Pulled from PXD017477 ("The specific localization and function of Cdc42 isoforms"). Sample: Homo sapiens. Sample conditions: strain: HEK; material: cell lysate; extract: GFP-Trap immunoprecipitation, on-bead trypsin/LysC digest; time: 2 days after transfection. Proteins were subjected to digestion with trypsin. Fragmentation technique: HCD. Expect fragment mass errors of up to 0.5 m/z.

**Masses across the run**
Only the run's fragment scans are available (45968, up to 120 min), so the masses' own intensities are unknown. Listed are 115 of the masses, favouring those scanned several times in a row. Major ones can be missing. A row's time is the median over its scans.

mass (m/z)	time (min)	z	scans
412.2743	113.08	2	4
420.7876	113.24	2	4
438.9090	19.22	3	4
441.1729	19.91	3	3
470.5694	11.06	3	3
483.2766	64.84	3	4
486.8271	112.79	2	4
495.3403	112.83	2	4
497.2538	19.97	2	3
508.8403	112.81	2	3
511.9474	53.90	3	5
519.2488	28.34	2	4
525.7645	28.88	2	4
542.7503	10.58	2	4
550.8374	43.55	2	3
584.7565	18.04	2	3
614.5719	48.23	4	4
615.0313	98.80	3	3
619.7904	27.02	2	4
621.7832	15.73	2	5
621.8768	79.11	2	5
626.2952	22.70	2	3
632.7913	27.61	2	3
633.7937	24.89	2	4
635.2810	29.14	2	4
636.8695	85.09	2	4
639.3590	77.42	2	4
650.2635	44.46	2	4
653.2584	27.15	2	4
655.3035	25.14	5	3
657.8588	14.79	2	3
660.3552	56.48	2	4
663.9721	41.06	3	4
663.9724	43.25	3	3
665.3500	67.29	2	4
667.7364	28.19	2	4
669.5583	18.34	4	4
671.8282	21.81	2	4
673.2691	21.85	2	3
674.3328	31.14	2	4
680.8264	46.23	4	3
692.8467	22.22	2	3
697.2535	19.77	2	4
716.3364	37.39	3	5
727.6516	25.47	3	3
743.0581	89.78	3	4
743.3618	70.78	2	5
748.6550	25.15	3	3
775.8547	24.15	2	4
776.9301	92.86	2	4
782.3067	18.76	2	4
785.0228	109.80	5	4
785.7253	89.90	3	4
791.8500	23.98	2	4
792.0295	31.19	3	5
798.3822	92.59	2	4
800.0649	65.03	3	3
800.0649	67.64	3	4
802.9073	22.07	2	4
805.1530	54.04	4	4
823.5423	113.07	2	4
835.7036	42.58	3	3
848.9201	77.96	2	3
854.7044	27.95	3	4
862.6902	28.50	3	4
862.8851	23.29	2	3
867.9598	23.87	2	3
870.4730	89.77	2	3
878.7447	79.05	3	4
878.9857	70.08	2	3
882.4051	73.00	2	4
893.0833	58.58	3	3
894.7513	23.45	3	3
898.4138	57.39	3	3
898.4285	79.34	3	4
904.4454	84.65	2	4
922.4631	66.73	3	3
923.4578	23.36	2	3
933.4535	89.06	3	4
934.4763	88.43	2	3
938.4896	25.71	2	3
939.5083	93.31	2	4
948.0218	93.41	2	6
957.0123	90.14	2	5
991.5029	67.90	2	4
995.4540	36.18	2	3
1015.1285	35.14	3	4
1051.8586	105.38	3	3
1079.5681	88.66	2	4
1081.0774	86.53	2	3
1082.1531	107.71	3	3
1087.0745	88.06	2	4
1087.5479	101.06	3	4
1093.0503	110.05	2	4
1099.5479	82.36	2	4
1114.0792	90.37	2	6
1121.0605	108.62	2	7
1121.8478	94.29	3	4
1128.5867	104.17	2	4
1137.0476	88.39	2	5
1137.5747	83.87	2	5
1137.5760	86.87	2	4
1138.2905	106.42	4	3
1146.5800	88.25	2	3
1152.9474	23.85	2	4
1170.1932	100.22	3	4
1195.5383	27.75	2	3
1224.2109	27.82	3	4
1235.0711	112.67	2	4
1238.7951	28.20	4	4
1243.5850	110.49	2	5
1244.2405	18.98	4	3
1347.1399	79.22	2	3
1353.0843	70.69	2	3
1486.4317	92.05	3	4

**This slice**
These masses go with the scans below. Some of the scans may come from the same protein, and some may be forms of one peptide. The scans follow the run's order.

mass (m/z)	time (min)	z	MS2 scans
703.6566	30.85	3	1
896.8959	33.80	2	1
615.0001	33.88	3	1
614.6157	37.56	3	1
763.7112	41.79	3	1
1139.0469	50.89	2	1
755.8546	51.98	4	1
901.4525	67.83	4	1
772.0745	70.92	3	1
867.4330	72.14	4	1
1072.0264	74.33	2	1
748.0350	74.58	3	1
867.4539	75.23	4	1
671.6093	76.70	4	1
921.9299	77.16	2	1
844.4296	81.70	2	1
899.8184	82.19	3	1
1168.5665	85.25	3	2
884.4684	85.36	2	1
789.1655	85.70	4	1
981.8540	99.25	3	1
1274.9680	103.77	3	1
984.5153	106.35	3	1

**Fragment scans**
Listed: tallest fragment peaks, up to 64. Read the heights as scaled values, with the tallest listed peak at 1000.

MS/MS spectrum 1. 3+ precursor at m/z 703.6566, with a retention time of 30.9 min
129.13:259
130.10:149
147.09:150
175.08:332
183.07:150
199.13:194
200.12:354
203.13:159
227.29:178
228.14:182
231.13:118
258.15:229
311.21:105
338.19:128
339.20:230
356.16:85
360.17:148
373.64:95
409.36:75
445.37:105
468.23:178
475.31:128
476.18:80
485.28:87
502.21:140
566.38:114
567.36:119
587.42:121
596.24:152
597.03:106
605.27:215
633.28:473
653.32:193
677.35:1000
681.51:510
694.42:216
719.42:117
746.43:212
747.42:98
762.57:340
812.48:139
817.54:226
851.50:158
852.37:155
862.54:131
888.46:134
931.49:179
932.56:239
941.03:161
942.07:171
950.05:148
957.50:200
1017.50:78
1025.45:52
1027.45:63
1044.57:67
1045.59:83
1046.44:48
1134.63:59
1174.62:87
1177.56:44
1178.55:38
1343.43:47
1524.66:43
ID: QVQEVSSDGGCEAALGTHYR as its M+2 isotope (prob. 90%)
What each peak is: y1 = 175.08, y2 = 338.19, y3 = 475.31, y5 = 633.28, y6 = 746.43, y6++ = 373.64, y7++ = 409.36, y8 = 888.46, y9 = 1017.50, y11 = 1177.56, y15++ = 762.57, b2 = 228.14, b3 = 356.16, b4 = 485.28, b14++ = 681.51, y18-H2O++ = 931.49, b3-NH3 = 339.20, b4-NH3 = 468.23, b5-H2O = 566.38, b5-NH3 = 567.36, b6-H2O = 653.32, b14-H2O = 1343.43, a2 = 200.12, y6 M+1 = 747.42, y11 M+1 = 1178.55

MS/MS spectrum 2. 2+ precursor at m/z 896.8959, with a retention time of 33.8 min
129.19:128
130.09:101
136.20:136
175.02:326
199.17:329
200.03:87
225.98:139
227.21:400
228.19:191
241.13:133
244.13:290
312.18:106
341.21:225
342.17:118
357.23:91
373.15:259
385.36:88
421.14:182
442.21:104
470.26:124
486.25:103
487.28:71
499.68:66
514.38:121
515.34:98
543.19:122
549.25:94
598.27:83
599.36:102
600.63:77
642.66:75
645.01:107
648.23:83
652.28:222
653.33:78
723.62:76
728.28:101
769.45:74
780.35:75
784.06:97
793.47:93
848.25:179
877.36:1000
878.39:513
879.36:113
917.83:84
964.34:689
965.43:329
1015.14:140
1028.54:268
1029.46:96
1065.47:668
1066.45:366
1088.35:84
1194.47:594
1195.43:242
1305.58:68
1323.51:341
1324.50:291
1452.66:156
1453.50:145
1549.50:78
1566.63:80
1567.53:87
ID: ILNEEETSPQCQMDR (prob. 90%)
What each peak is: y1 = 175.02, y3 = 421.14, y4 = 549.25, y5 = 652.28, y6 = 780.35, y7 = 877.36, y8 = 964.34, y9 = 1065.47, y10 = 1194.47, y11 = 1323.51, y12 = 1452.66, y13 = 1566.63, y13++ = 784.06, b2 = 227.21, b3 = 341.21, b4 = 470.26, b5 = 599.36, b6 = 728.28, y11-H2O = 1305.58, y13-NH3 = 1549.50, a2 = 199.17, a4 = 442.21, y5 M+1 = 653.33, y7 M+1 = 878.39, y8 M+1 = 965.43, y9 M+1 = 1066.45, y10 M+1 = 1195.43, y11 M+1 = 1324.50, y12 M+1 = 1453.50, y13 M+1 = 1567.53

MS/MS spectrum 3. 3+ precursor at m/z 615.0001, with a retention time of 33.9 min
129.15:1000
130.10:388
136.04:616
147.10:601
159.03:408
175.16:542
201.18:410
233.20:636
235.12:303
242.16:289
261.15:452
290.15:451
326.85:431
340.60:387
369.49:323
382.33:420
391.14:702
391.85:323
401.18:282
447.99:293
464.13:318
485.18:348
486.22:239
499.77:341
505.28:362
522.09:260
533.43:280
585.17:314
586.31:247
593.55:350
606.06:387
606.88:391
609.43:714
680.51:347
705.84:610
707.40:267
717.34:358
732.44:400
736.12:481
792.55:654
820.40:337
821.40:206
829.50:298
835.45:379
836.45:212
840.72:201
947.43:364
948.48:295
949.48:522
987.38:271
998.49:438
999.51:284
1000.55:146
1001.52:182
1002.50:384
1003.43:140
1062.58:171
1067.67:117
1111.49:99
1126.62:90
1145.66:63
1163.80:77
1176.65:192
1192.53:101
ID: LSRDHATLNGALQFATK (prob. 99%)
What each peak is: y1 = 147.10, y6 = 707.40, y8 = 835.45, y9 = 949.48, y10 = 1062.58, y11 = 1163.80, b2 = 201.18, b6++ = 340.60, b7++ = 391.14, b8++ = 447.99, b10++ = 533.43, y11-H2O = 1145.66, y8 M+1 = 836.45

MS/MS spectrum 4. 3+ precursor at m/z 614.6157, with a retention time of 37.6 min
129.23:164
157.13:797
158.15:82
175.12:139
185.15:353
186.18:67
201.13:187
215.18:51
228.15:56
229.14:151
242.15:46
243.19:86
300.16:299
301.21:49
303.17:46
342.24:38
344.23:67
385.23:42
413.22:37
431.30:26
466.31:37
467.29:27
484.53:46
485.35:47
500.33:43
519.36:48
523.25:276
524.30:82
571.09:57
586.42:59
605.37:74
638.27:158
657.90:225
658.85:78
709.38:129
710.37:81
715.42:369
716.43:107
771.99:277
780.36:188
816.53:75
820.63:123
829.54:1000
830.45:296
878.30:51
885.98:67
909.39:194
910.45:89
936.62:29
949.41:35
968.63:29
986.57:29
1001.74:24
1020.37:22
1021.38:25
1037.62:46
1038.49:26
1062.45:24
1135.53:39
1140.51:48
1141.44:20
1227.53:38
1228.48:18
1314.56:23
ID: ALDLDSSCKEAADGYQR (prob. 90%)
What each peak is: y1 = 175.12, y2 = 303.17, y3 = 466.31, y4 = 523.25, y5 = 638.27, y6 = 709.38, y7 = 780.36, y8 = 909.39, y9 = 1037.62, y9++ = 519.36, y10 = 1140.51, y11 = 1227.53, y12 = 1314.56, y12++ = 657.90, y13++ = 715.42, y14++ = 771.99, y15++ = 829.54, y16++ = 885.98, b2 = 185.15, b3 = 300.16, b4 = 413.22, b10 = 1062.45, y11-H2O++ = 605.37, a4 = 385.23, a2 or y1-H2O = 157.13, y4 M+1 = 524.30, y8 M+1 = 910.45, y9 M+1 = 1038.49, y10 M+1 = 1141.44, y11 M+1 = 1228.48

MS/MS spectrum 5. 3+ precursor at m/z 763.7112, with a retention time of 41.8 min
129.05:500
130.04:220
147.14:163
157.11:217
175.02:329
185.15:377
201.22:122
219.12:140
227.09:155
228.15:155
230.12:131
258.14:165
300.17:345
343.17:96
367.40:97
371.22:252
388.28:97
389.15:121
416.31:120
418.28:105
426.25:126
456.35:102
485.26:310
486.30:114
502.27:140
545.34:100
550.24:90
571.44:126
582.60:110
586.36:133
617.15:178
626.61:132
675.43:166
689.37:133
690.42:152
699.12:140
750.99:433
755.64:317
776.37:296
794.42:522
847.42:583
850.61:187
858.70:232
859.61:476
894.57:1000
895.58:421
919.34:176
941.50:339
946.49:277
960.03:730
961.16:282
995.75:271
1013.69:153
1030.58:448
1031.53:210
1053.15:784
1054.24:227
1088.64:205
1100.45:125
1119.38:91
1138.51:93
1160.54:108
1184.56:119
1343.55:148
ID: LADAMAESPSRDVVGSGTELQR (prob. 99%)
What each peak is: y1 = 175.02, y3 = 416.31, y4 = 545.34, y8 = 847.42, y9 = 946.49, y11 = 1160.54, y14++ = 750.99, y17++ = 894.57, y18++ = 960.03, y19++ = 995.75, y20++ = 1053.15, y21++ = 1088.64, b2 = 185.15, b3 = 300.17, b4 = 371.22, b5 = 502.27, b13 = 1343.55, a2 or y1-H2O = 157.11

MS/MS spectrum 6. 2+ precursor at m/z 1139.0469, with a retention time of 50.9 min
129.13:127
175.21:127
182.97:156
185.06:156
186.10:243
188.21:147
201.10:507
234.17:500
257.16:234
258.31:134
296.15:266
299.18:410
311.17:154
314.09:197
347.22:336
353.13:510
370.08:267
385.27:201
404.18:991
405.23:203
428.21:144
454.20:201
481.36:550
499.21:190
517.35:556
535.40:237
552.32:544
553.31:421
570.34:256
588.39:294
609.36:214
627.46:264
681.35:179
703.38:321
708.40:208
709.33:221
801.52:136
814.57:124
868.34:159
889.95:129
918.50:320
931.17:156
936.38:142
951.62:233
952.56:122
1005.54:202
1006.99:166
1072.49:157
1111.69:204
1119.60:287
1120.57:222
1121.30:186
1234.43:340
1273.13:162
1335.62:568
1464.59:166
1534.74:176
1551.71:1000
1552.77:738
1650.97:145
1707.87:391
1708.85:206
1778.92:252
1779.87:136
ID: EALGQAGVSETDNSSQDALGLSK (prob. 99%)
What each peak is: y2 = 234.17, y3 = 347.22, y4 = 404.18, y5 = 517.35, y6 = 588.39, y7 = 703.38, y9 = 918.50, y10 = 1005.54, y11 = 1119.60, y12 = 1234.43, y13 = 1335.62, y14 = 1464.59, y15 = 1551.71, y16 = 1650.97, y17 = 1707.87, y18 = 1778.92, y18++ = 889.95, b2 = 201.10, b3 = 314.09, b5 = 499.21, b6 = 570.34, b7 = 627.46, y1-H2O = 129.13, y15-NH3 = 1534.74, b2-H2O = 182.97, b3-H2O = 296.15, b4-H2O = 353.13, b5-H2O = 481.36, b6-H2O = 552.32, b7-H2O = 609.36, b8-H2O = 708.40, b8-NH3 = 709.33, y4 M+1 = 405.23, y11 M+1 = 1120.57, y15 M+1 = 1552.77, y17 M+1 = 1708.85, y18 M+1 = 1779.87

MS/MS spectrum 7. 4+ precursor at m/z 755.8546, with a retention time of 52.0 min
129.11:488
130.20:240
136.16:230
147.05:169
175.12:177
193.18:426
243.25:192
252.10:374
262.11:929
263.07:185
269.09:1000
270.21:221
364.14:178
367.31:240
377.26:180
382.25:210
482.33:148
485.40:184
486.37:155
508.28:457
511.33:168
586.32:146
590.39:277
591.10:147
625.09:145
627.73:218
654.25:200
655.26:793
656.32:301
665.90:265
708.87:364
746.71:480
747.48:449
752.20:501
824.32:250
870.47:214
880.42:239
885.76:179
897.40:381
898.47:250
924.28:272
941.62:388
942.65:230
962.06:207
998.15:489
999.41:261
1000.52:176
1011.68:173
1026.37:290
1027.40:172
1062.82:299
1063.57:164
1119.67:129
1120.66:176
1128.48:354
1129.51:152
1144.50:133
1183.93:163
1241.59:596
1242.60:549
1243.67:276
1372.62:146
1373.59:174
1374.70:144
ID: HNLCGESEKEQIREDILENQFMDSR (prob. 90%)
What each peak is: y1 = 175.12, y2 = 262.11, y3 = 377.26, y4 = 508.28, y5 = 655.26, y7 = 897.40, y8 = 1026.37, y24+++ = 962.06, b2 = 252.10, b6 = 654.25, b15+++ = 590.39, b16++ = 941.62, b17++ = 998.15, b17+++ = 665.90, b18++ = 1062.82, b18+++ = 708.87, b19++ = 1119.67, b19+++ = 746.71, y19++ or b20++ = 1183.93, y5 M+1 = 656.32, y7 M+1 = 898.47, y8 M+1 = 1027.40

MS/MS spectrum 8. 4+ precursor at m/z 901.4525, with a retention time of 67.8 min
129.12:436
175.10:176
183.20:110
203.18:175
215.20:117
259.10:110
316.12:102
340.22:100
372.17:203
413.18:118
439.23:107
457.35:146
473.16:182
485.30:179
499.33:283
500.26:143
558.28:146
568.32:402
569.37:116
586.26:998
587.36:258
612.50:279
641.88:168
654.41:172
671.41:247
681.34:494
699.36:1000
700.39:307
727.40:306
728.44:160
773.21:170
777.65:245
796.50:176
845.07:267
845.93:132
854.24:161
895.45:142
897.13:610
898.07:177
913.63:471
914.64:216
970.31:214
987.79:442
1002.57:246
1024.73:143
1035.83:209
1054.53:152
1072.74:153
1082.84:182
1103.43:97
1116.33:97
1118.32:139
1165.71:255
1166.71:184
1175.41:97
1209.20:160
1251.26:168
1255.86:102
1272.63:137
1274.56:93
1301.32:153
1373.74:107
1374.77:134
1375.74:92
ID: GNSVGVKPDAEMSPYMLHTTLGNEAFKDIPVQR as its M+1 isotope (prob. 99%)
What each peak is: y1 = 175.10, y4 = 499.33, y5 = 612.50, y6 = 727.40, y8 = 1002.57, y12 = 1373.74, y15++ = 845.07, y16++ = 913.63, y17++ = 970.31, y18++ = 1035.83, y20++ = 1165.71, y20+++ = 777.65, y21++ = 1209.20, y22++ = 1274.56, y26+++ = 987.79, b3 = 259.10, b11 = 1054.53, b13 = 1272.63, b4-H2O = 340.22, prec-H2O++++ = 897.13, y6 M+1 = 728.44

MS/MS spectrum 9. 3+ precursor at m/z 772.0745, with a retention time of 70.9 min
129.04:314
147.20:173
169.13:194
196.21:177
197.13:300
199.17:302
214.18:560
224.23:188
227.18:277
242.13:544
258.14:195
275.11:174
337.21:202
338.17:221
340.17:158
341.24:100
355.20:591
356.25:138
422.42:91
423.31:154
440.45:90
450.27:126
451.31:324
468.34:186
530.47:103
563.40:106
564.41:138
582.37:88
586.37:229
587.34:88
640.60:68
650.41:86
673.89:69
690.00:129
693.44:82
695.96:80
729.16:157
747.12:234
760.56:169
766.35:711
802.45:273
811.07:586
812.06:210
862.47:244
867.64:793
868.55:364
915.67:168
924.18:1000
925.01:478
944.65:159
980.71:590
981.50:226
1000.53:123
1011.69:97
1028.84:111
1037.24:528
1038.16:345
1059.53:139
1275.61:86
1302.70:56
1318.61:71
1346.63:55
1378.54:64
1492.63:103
ID: QLLILLQNCTDEGEREAIQK (prob. 90%)
What each peak is: y1 = 147.20, y2 = 275.11, y9 = 1059.53, y9++ = 530.47, y11 = 1275.61, y12 = 1378.54, y12++ = 690.00, y13 = 1492.63, y13++ = 747.12, y14++ = 811.07, y15++ = 867.64, y16++ = 924.18, y17++ = 980.71, y18++ = 1037.24, b2 = 242.13, b3 = 355.20, b4 = 468.34, y1-H2O = 129.04, y2-NH3 = 258.14, b2-H2O = 224.23, b3-H2O = 337.21, b3-NH3 = 338.17, b4-H2O = 450.27, b4-NH3 = 451.31, b5-H2O = 563.40, b5-NH3 = 564.41, a2 = 214.18, b18-H2O++ or a9 = 1011.69, prec-H2O+++ = 766.35, b3 M+1 = 356.25

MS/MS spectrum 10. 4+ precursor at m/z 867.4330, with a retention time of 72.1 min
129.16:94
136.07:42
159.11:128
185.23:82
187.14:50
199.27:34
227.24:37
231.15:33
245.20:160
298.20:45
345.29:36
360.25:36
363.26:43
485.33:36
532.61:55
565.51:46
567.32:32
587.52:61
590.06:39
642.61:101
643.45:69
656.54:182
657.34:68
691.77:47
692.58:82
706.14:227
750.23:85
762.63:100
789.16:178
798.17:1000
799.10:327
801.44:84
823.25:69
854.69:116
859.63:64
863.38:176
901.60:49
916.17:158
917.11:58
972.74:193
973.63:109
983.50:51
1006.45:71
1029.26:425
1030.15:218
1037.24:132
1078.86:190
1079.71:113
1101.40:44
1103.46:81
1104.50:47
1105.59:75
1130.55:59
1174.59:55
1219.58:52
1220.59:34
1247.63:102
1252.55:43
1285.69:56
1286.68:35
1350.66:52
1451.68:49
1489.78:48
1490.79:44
ID: KGEREEMQDAHVILNDITEECRPPSSLITR (prob. 90%)
What each peak is: y10++ = 565.51, y14++ = 801.44, y16++ = 916.17, y17++ = 972.74, y18++ = 1029.26, y19++ = 1078.86, y21+++ = 789.16, b9 = 1103.46, b10 = 1174.59, b11++ = 656.54, b12++ = 706.14, b13++ = 762.63, y4-NH3 = 485.33, y26-H2O++ = 1489.78, b3-NH3 = 298.20, b9 M+1 = 1104.50

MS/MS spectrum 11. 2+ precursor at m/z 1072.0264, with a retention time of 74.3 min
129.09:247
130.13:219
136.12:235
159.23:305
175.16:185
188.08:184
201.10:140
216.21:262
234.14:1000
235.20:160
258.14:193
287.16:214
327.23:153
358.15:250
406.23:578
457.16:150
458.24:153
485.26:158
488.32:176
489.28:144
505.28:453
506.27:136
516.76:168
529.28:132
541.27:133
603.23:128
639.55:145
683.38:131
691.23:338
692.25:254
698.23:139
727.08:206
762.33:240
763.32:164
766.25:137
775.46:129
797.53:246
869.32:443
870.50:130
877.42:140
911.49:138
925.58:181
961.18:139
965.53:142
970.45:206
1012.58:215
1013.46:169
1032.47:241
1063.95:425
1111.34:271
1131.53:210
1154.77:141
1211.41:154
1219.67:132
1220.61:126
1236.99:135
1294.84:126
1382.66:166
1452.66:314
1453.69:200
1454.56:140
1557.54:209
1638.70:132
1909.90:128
ID: VGLRDVNDYVSYAWVGDSK (prob. 99%)
What each peak is: y2 = 234.14, y4 = 406.23, y5 = 505.28, y6 = 691.23, y7 = 762.33, y8 = 925.58, y9 = 1012.58, y10 = 1111.34, b5 = 541.27, b8 = 869.32, b9 = 1032.47, b9++ = 516.76, b10 = 1131.53, b13 = 1452.66, b13++ = 727.08, b14 = 1638.70, b17 = 1909.90, y5-NH3 = 488.32, a2 or y1-H2O = 129.09, prec-NH3++ = 1063.95, imm Y = 136.12, imm W = 159.23, y5 M+1 = 506.27, b8 M+1 = 870.50, y9 M+1 = 1013.46, b13 M+1 = 1453.69

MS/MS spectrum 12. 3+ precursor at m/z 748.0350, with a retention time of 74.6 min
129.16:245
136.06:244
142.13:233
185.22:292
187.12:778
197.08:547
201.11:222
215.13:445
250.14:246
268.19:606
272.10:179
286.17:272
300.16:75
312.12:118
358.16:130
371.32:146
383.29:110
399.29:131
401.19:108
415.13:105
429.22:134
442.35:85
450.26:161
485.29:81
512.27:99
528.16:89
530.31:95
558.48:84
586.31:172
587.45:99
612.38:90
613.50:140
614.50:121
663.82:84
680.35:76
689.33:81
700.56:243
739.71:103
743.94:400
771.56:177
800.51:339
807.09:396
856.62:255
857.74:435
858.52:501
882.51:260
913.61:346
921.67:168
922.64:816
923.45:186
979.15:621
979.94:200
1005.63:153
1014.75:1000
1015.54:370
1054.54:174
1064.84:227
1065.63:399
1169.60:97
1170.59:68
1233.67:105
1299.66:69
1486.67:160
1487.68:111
ID: ITALEDISTEDGDRLYSLCK (prob. 90%)
What each peak is: y2 = 250.14, y4 = 450.26, y5 = 613.50, y7 = 882.51, y9 = 1054.54, y10 = 1169.60, y12++ = 700.56, y13 = 1486.67, y13++ = 743.94, y14++ = 800.51, y15++ = 857.74, y16++ = 922.64, y17++ = 979.15, y18++ = 1014.75, y19++ = 1064.84, b2 = 215.13, b3 = 286.17, b4 = 399.29, y1-H2O = 129.16, y16-H2O++ = 913.61, y18-H2O++ = 1005.63, b2-H2O = 197.08, b3-H2O = 268.19, a2 = 187.12, a4 = 371.32, imm Y = 136.06, y13 M+1 = 1487.68

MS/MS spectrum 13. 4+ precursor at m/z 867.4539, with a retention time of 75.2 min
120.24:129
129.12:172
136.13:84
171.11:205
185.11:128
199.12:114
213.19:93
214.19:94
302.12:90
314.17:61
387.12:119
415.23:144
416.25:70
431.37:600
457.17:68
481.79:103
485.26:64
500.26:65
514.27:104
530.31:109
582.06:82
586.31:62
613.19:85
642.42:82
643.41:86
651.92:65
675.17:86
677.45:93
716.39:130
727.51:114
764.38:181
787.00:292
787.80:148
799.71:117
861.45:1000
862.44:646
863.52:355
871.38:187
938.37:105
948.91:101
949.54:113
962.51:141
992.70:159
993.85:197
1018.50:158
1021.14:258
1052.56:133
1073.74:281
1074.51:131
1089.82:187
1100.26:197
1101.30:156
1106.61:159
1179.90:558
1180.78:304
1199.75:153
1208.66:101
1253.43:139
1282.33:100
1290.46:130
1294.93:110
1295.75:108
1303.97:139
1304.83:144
ID: ANKTPLRPLDPTRLQGINCGPDFTPSFANLGR (prob. 90%)
What each peak is: y5 = 530.31, y6 = 677.45, y7 = 764.38, y8 = 861.45, y8++ = 431.37, y9 = 962.51, y9++ = 481.79, y28+++ = 1018.50, b3 = 314.17, b4 = 415.23, b10 = 1106.61, b12 = 1304.83, b18++ = 993.85, b20++ = 1073.74, b22++ = 1179.90, b23++ = 1253.43, b24++ = 1303.97, y2-H2O = 214.19, y8 M+1 = 862.44

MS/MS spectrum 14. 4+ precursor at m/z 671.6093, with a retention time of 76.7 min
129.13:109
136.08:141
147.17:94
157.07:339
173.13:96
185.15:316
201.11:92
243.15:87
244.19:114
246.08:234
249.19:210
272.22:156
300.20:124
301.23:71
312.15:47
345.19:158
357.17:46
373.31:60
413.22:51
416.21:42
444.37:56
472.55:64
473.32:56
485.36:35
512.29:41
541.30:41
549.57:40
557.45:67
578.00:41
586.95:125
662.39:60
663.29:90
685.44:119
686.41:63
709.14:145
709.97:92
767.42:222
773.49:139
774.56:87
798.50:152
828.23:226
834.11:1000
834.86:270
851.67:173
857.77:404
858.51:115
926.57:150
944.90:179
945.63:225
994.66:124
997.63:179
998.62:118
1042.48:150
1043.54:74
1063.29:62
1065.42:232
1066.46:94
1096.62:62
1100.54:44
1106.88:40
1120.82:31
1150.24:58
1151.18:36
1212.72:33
ID: LASLSSHVTELEEDLDTARKDLIK (prob. 99%)
What each peak is: y1 = 147.17, y3 = 373.31, y10++ = 586.95, y12++ = 709.14, y13++ = 773.49, y17++ = 994.66, y18++ = 1063.29, y19++ = 1106.88, y20++ = 1150.24, y22+++ = 834.11, y23+++ = 857.77, b2 = 185.15, b3 = 272.22, b22++ = 1212.72, y1-H2O = 129.13, y2-NH3 = 243.15, y8-H2O = 926.57, b6-H2O = 541.30, a2 = 157.07, a3 = 244.19, a5 = 444.37, a10 = 997.63, y20+++ or a8 = 767.42, y16++ or y8 = 944.90

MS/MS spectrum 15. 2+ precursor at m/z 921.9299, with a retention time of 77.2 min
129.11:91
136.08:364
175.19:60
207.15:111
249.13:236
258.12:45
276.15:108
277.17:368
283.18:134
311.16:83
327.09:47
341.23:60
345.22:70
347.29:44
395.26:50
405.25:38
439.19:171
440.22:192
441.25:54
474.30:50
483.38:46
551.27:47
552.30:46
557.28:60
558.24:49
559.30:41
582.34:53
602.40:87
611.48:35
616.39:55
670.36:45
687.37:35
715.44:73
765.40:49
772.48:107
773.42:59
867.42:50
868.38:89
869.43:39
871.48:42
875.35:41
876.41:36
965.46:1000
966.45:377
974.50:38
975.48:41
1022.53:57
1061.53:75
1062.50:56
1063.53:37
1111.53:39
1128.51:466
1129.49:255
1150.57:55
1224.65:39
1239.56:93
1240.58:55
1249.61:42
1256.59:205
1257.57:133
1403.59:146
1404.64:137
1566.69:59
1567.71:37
ID: LYYFQYPCYQEGLR (prob. 90%)
What each peak is: y1 = 175.19, y3 = 345.22, y4 = 474.30, y5 = 602.40, y6 = 765.40, y7 = 868.38, y8 = 965.46, y8++ = 483.38, y9 = 1128.51, y10 = 1256.59, y11 = 1403.59, y12 = 1566.69, b2 = 277.17, b3 = 440.22, b5 = 715.44, b7 = 975.48, y9-NH3 = 1111.53, y10-NH3 = 1239.56, b8-NH3 = 1061.53, b9-NH3 = 1224.65, a2 = 249.13, a5 = 687.37, imm Y = 136.08, b3 M+1 = 441.25, y7 M+1 = 869.43, y8 M+1 = 966.45, b8-NH3 M+1 = 1062.50, y9 M+1 = 1129.49, y10-NH3 M+1 = 1240.58, y10 M+1 = 1257.57, y11 M+1 = 1404.64, y12 M+1 = 1567.71

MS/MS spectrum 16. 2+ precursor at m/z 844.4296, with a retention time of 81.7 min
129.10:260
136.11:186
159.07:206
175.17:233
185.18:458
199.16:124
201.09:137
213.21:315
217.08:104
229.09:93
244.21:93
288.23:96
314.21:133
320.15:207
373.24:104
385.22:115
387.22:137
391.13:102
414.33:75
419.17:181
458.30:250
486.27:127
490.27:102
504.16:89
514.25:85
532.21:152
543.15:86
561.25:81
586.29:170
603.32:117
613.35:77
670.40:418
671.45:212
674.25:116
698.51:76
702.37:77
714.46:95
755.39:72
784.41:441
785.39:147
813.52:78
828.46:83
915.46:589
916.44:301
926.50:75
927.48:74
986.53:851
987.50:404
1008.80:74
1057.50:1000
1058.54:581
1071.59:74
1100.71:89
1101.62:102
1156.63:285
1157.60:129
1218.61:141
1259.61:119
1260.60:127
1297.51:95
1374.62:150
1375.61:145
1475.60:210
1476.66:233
ID: LVTDCVAAMNPDAVLR (prob. 90%)
What each peak is: y1 = 175.17, y2 = 288.23, y3 = 387.22, y4 = 458.30, y6 = 670.40, y7 = 784.41, y8 = 915.46, y9 = 986.53, y10 = 1057.50, y11 = 1156.63, y12 = 1259.61, y13 = 1374.62, y14 = 1475.60, b2 = 213.21, b3 = 314.21, b5 = 532.21, b7 = 702.37, b5-H2O = 514.25, b6-H2O = 613.35, b8-H2O = 755.39, a2 = 185.18, a5 = 504.16, a6 = 603.32, a7 = 674.25, y6 M+1 = 671.45, y7 M+1 = 785.39, y8 M+1 = 916.44, y9 M+1 = 987.50, y10 M+1 = 1058.54, y11 M+1 = 1157.60, y13 M+1 = 1375.61, y14 M+1 = 1476.66

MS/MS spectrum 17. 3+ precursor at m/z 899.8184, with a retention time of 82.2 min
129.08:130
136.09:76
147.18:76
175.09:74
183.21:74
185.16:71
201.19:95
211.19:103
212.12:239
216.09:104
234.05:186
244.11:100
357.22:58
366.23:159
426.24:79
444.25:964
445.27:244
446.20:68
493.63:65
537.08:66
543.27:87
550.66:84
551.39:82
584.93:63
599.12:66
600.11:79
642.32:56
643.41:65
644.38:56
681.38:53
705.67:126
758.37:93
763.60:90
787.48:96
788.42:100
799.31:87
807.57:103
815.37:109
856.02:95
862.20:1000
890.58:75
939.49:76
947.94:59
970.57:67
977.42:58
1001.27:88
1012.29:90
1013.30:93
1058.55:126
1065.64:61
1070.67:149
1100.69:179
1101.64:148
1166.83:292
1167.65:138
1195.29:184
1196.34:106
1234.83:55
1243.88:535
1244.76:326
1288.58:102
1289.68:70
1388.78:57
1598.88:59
ID: GGPPGPPISR[Methyl]GLPLVDDGGWNTVPISK (prob. 85%)
What each peak is: y1 = 147.18, y2 = 234.05, y4 = 444.25, y5 = 543.27, y7 = 758.37, y10 = 1058.55, y12 = 1288.58, y15++ = 799.31, y16++ = 856.02, y19++ = 1013.30, y22++ = 1166.83, y23++ = 1195.29, y24++ = 1243.88, y25+++ = 862.20, b3 = 212.12, b5 = 366.23, b12 = 1100.69, b12++ = 550.66, b15++ = 705.67, y1-H2O = 129.08, y2-H2O = 216.09, y4-H2O = 426.24, y24-H2O++ = 1234.83, y4 M+1 = 445.27, b12 M+1 = 1101.64, y12 M+1 = 1289.68

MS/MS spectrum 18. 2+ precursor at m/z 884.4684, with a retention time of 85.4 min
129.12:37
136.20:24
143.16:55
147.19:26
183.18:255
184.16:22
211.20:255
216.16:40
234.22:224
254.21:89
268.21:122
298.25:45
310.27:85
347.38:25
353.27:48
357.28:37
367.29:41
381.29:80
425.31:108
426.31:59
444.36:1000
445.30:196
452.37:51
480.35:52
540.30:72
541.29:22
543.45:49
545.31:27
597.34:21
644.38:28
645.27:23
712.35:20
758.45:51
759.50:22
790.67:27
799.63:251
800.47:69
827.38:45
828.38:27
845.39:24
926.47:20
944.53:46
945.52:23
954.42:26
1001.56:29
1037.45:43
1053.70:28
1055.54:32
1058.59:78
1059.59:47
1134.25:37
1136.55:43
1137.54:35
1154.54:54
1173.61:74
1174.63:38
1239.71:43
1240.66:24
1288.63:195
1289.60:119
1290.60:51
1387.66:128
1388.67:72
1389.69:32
Compared with scan 17, this peptide measures about 929.51 Da lighter. Shared peaks include that scan's y1, y2, y4, y5, y7, y10, y12 and y15++.
ID: GLPLVDDGGWNTVPISK (prob. 99%)
What each peak is: y1 = 147.19, y2 = 234.22, y3 = 347.38, y4 = 444.36, y5 = 543.45, y6 = 644.38, y7 = 758.45, y8 = 944.53, y9 = 1001.56, y10 = 1058.59, y11 = 1173.61, y12 = 1288.63, y13 = 1387.66, y15++ = 799.63, b3 = 268.21, b4 = 381.29, b5 = 480.35, y1-H2O = 129.12, y2-H2O = 216.16, y8-H2O = 926.47, a2 = 143.16, a4 = 353.27, a5 = 452.37, y4 M+1 = 445.30, y7 M+1 = 759.50, y8 M+1 = 945.52, y10 M+1 = 1059.59, y11 M+1 = 1174.63, y12 M+1 = 1289.60, y13 M+1 = 1388.67

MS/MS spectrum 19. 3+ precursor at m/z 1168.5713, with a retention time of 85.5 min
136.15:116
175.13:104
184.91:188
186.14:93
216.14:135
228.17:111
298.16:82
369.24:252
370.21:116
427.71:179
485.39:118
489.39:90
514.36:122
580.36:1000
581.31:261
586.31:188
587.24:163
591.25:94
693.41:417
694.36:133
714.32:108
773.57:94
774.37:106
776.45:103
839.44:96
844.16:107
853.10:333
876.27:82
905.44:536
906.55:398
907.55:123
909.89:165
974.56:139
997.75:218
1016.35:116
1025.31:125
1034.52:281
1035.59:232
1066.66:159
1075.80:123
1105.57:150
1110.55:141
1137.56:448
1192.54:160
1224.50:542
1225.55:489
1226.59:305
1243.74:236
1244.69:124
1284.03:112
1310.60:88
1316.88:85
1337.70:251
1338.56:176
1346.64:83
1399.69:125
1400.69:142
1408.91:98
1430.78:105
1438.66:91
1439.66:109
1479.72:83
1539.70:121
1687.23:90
ID: VQAEYNSIKGTPSEAEIFTTLSCEPDIPNPPR (prob. 90%)
What each peak is: y1 = 175.13, y3 = 369.24, y5 = 580.36, y6 = 693.41, y9 = 1034.52, y10 = 1137.56, y11 = 1224.50, y12 = 1337.70, y13 = 1438.66, y14 = 1539.70, y26++ = 1400.69, b2 = 228.17, b5 = 591.25, b16++ = 853.10, b17++ = 909.89, b7-H2O = 774.37, y15++ or b16-H2O++ = 844.16, y8 or b8 = 905.44, imm Y = 136.15, y5 M+1 = 581.31, y6 M+1 = 694.36, y9 M+1 = 1035.59, y11 M+1 = 1225.55, y12 M+1 = 1338.56

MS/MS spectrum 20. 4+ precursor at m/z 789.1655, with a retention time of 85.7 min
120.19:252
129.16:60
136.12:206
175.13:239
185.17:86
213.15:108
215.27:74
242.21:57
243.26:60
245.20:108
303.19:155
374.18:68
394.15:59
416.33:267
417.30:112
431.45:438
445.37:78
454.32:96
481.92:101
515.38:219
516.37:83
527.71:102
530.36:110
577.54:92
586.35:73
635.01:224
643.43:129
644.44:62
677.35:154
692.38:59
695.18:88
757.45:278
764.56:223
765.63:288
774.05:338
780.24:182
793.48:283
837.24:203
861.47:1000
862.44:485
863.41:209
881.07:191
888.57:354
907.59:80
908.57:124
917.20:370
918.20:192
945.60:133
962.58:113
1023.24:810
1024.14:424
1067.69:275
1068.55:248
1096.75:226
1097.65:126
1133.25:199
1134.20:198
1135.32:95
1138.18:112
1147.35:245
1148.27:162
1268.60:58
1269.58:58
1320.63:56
Relative to scan 13, this peptide measures about 313.15 Da lighter. Recurring here: that scan's y5, y6, y7, y8, y8++, y9 and y9++. Moved by the same mass, divided by the ion's charge: scan 13's b10 to 793.48 (b7 here), b18++ to 837.24 (b15++ here), b20++ to 917.20 (b17++ here), b22++ to 1023.24 (b19++ here), b23++ to 1096.75 (b20++ here).
ID: TPLRPLDPTRLQGINCGPDFTPSFANLGR (prob. 90%)
What each peak is: y1 = 175.13, y5 = 530.36, y6 = 677.35, y7 = 764.56, y8 = 861.47, y8++ = 431.45, y9 = 962.58, y9++ = 481.92, b7 = 793.48, b12++ = 695.18, b14++ = 780.24, b15++ = 837.24, b16++ = 888.57, b17++ = 917.20, b19++ = 1023.24, b20++ = 1096.75, b21++ = 1147.35, y2-NH3 = 215.27, b21-H2O++ = 1138.18, imm F = 120.19, y8 M+1 = 862.44

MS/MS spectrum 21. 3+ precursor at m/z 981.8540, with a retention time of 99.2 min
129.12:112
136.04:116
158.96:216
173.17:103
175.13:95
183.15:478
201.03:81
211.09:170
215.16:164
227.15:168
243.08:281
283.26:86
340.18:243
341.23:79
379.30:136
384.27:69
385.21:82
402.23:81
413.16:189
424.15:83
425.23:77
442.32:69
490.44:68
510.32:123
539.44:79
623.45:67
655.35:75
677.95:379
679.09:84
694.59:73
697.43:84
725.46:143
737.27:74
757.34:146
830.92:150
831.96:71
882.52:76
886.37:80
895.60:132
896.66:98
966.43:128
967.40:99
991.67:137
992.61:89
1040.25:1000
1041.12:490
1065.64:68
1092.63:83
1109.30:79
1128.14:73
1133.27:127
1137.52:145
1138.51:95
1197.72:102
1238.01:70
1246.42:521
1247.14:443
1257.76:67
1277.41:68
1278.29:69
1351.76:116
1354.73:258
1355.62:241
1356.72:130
ID: LEPIPEWPPLASCGVPPFQKPLTSPSR (prob. 90%)
What each peak is: y1 = 175.13, y7 = 757.34, y7++ = 379.30, y11 = 1257.76, y12 = 1354.73, y12++ = 677.95, y17++ = 886.37, y19++ = 991.67, y20++ = 1040.25, y21++ = 1133.27, y22++ = 1197.72, y23++ = 1246.42, b2 = 243.08, b3 = 340.18, b18++ = 966.43, a2 = 215.16, imm W = 158.96, y12 M+1 = 1355.62

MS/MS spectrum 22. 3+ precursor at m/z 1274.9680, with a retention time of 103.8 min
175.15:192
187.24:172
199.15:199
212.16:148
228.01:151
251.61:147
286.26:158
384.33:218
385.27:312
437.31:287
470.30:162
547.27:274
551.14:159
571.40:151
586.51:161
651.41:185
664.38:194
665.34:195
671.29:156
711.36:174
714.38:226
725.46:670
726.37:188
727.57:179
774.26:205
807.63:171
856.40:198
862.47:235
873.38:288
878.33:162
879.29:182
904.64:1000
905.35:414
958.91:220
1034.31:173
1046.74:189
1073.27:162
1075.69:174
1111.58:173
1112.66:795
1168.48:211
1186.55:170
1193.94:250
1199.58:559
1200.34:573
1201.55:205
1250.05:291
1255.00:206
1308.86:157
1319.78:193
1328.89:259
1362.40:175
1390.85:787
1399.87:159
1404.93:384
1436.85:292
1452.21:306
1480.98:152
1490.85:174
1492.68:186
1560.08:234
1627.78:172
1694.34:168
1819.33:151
ID: LLPNGDYLNVSPSDAVTTGTPPDFFSAALHPGGEPLR (prob. 90%)
What each peak is: y1 = 175.15, y3 = 385.27, y5 = 571.40, y5++ = 286.26, y7 = 725.46, y8 = 862.47, y10 = 1046.74, y15++ = 807.63, y17++ = 904.64, y20++ = 1034.31, y35+++ = 1199.58, b11 = 1186.55, y21-H2O++ = 1075.69, b11-H2O = 1168.48, a2 = 199.15, a16 = 1627.78, y7 M+1 = 726.37

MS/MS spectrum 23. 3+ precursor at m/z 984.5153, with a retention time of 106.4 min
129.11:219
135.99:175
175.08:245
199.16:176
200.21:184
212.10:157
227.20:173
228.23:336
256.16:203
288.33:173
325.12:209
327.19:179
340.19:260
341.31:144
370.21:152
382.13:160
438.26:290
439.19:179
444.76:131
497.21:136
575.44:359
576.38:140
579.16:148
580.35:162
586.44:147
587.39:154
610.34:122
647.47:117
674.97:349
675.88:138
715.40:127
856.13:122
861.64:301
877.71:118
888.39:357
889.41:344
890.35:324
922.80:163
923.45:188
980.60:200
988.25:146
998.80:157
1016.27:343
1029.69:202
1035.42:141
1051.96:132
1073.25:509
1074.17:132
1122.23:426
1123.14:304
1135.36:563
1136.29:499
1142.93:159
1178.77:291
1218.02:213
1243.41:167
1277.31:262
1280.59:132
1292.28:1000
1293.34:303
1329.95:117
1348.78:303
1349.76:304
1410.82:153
ID: AALNPEIVSVIPNAVDPTDFTPDPFRR (prob. 90%)
What each peak is: y1 = 175.08, y4 = 575.44, y4++ = 288.33, y7 = 888.39, y7++ = 444.76, y8 = 1035.42, y11++ = 674.97, y16++ = 923.45, y20++ = 1122.23, y21++ = 1178.77, y22++ = 1243.41, y23+++ = 861.64, b3 = 256.16, b4 = 370.21, a3 = 228.23, y11 or y24++ = 1348.78, y4 M+1 = 576.38

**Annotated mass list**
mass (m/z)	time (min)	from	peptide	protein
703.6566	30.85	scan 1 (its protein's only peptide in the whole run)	QVQEVSSDGGCEAALGTHYR as its M+2 isotope	FRMD8 (rests on one peptide)
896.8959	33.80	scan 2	ILNEEETSPQCQMDR	NCKIPSD
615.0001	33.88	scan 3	LSRDHATLNGALQFATK	DCAF16
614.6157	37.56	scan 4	ALDLDSSCKEAADGYQR	STIP1
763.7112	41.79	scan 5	LADAMAESPSRDVVGSGTELQR	BCAS3
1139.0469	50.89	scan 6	EALGQAGVSETDNSSQDALGLSK	PPFIA1
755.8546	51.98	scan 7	HNLCGESEKEQIREDILENQFMDSR	GSTM2
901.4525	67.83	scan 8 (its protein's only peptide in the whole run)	GNSVGVKPDAEMSPYMLHTTLGNEAFKDIPVQR as its M+1 isotope	TDRD7 (rests on one peptide)
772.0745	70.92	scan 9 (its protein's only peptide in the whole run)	QLLILLQNCTDEGEREAIQK	POP5 (rests on one peptide)
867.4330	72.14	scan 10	KGEREEMQDAHVILNDITEECRPPSSLITR	ILKAP
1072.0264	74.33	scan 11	VGLRDVNDYVSYAWVGDSK	INPP5K
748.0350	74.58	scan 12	ITALEDISTEDGDRLYSLCK	ZW10
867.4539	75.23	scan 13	ANKTPLRPLDPTRLQGINCGPDFTPSFANLGR	EIF4G1
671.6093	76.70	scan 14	LASLSSHVTELEEDLDTARKDLIK	PPFIA1
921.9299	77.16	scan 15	LYYFQYPCYQEGLR	APOBEC3C
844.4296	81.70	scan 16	LVTDCVAAMNPDAVLR	BPNT1
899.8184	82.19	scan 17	GGPPGPPISR[Methyl]GLPLVDDGGWNTVPISK	EIF4G1
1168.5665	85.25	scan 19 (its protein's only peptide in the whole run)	VQAEYNSIKGTPSEAEIFTTLSCEPDIPNPPR	FNDC3A (rests on one peptide)
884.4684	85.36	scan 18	GLPLVDDGGWNTVPISK	EIF4G1
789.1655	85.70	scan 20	TPLRPLDPTRLQGINCGPDFTPSFANLGR	EIF4G1
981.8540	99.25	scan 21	LEPIPEWPPLASCGVPPFQKPLTSPSR	DCAF16
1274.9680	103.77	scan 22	LLPNGDYLNVSPSDAVTTGTPPDFFSAALHPGGEPLR	IRS2
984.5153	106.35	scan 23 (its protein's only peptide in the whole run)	AALNPEIVSVIPNAVDPTDFTPDPFRR	PIGA (rests on one peptide)

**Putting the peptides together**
- Scans 3 and 21: 2 peptides of DDB1- and CUL4-associated factor 16 (DCAF16, Q9NXF7). These scans cover residues 107-150 of its 216 residues.
- Scans 6 and 14: 2 peptides of Liprin-alpha-1 (PPFIA1, Q13136). These scans cover residues 273-296 and 825-847 of its 1202 residues.
- Scans 13, 17, 18 and 20: 4 peptides of Eukaryotic translation initiation factor 4 gamma 1 (EIF4G1, Q04637). These scans cover residues 644-675 and 1033-1059 of its 1599 residues.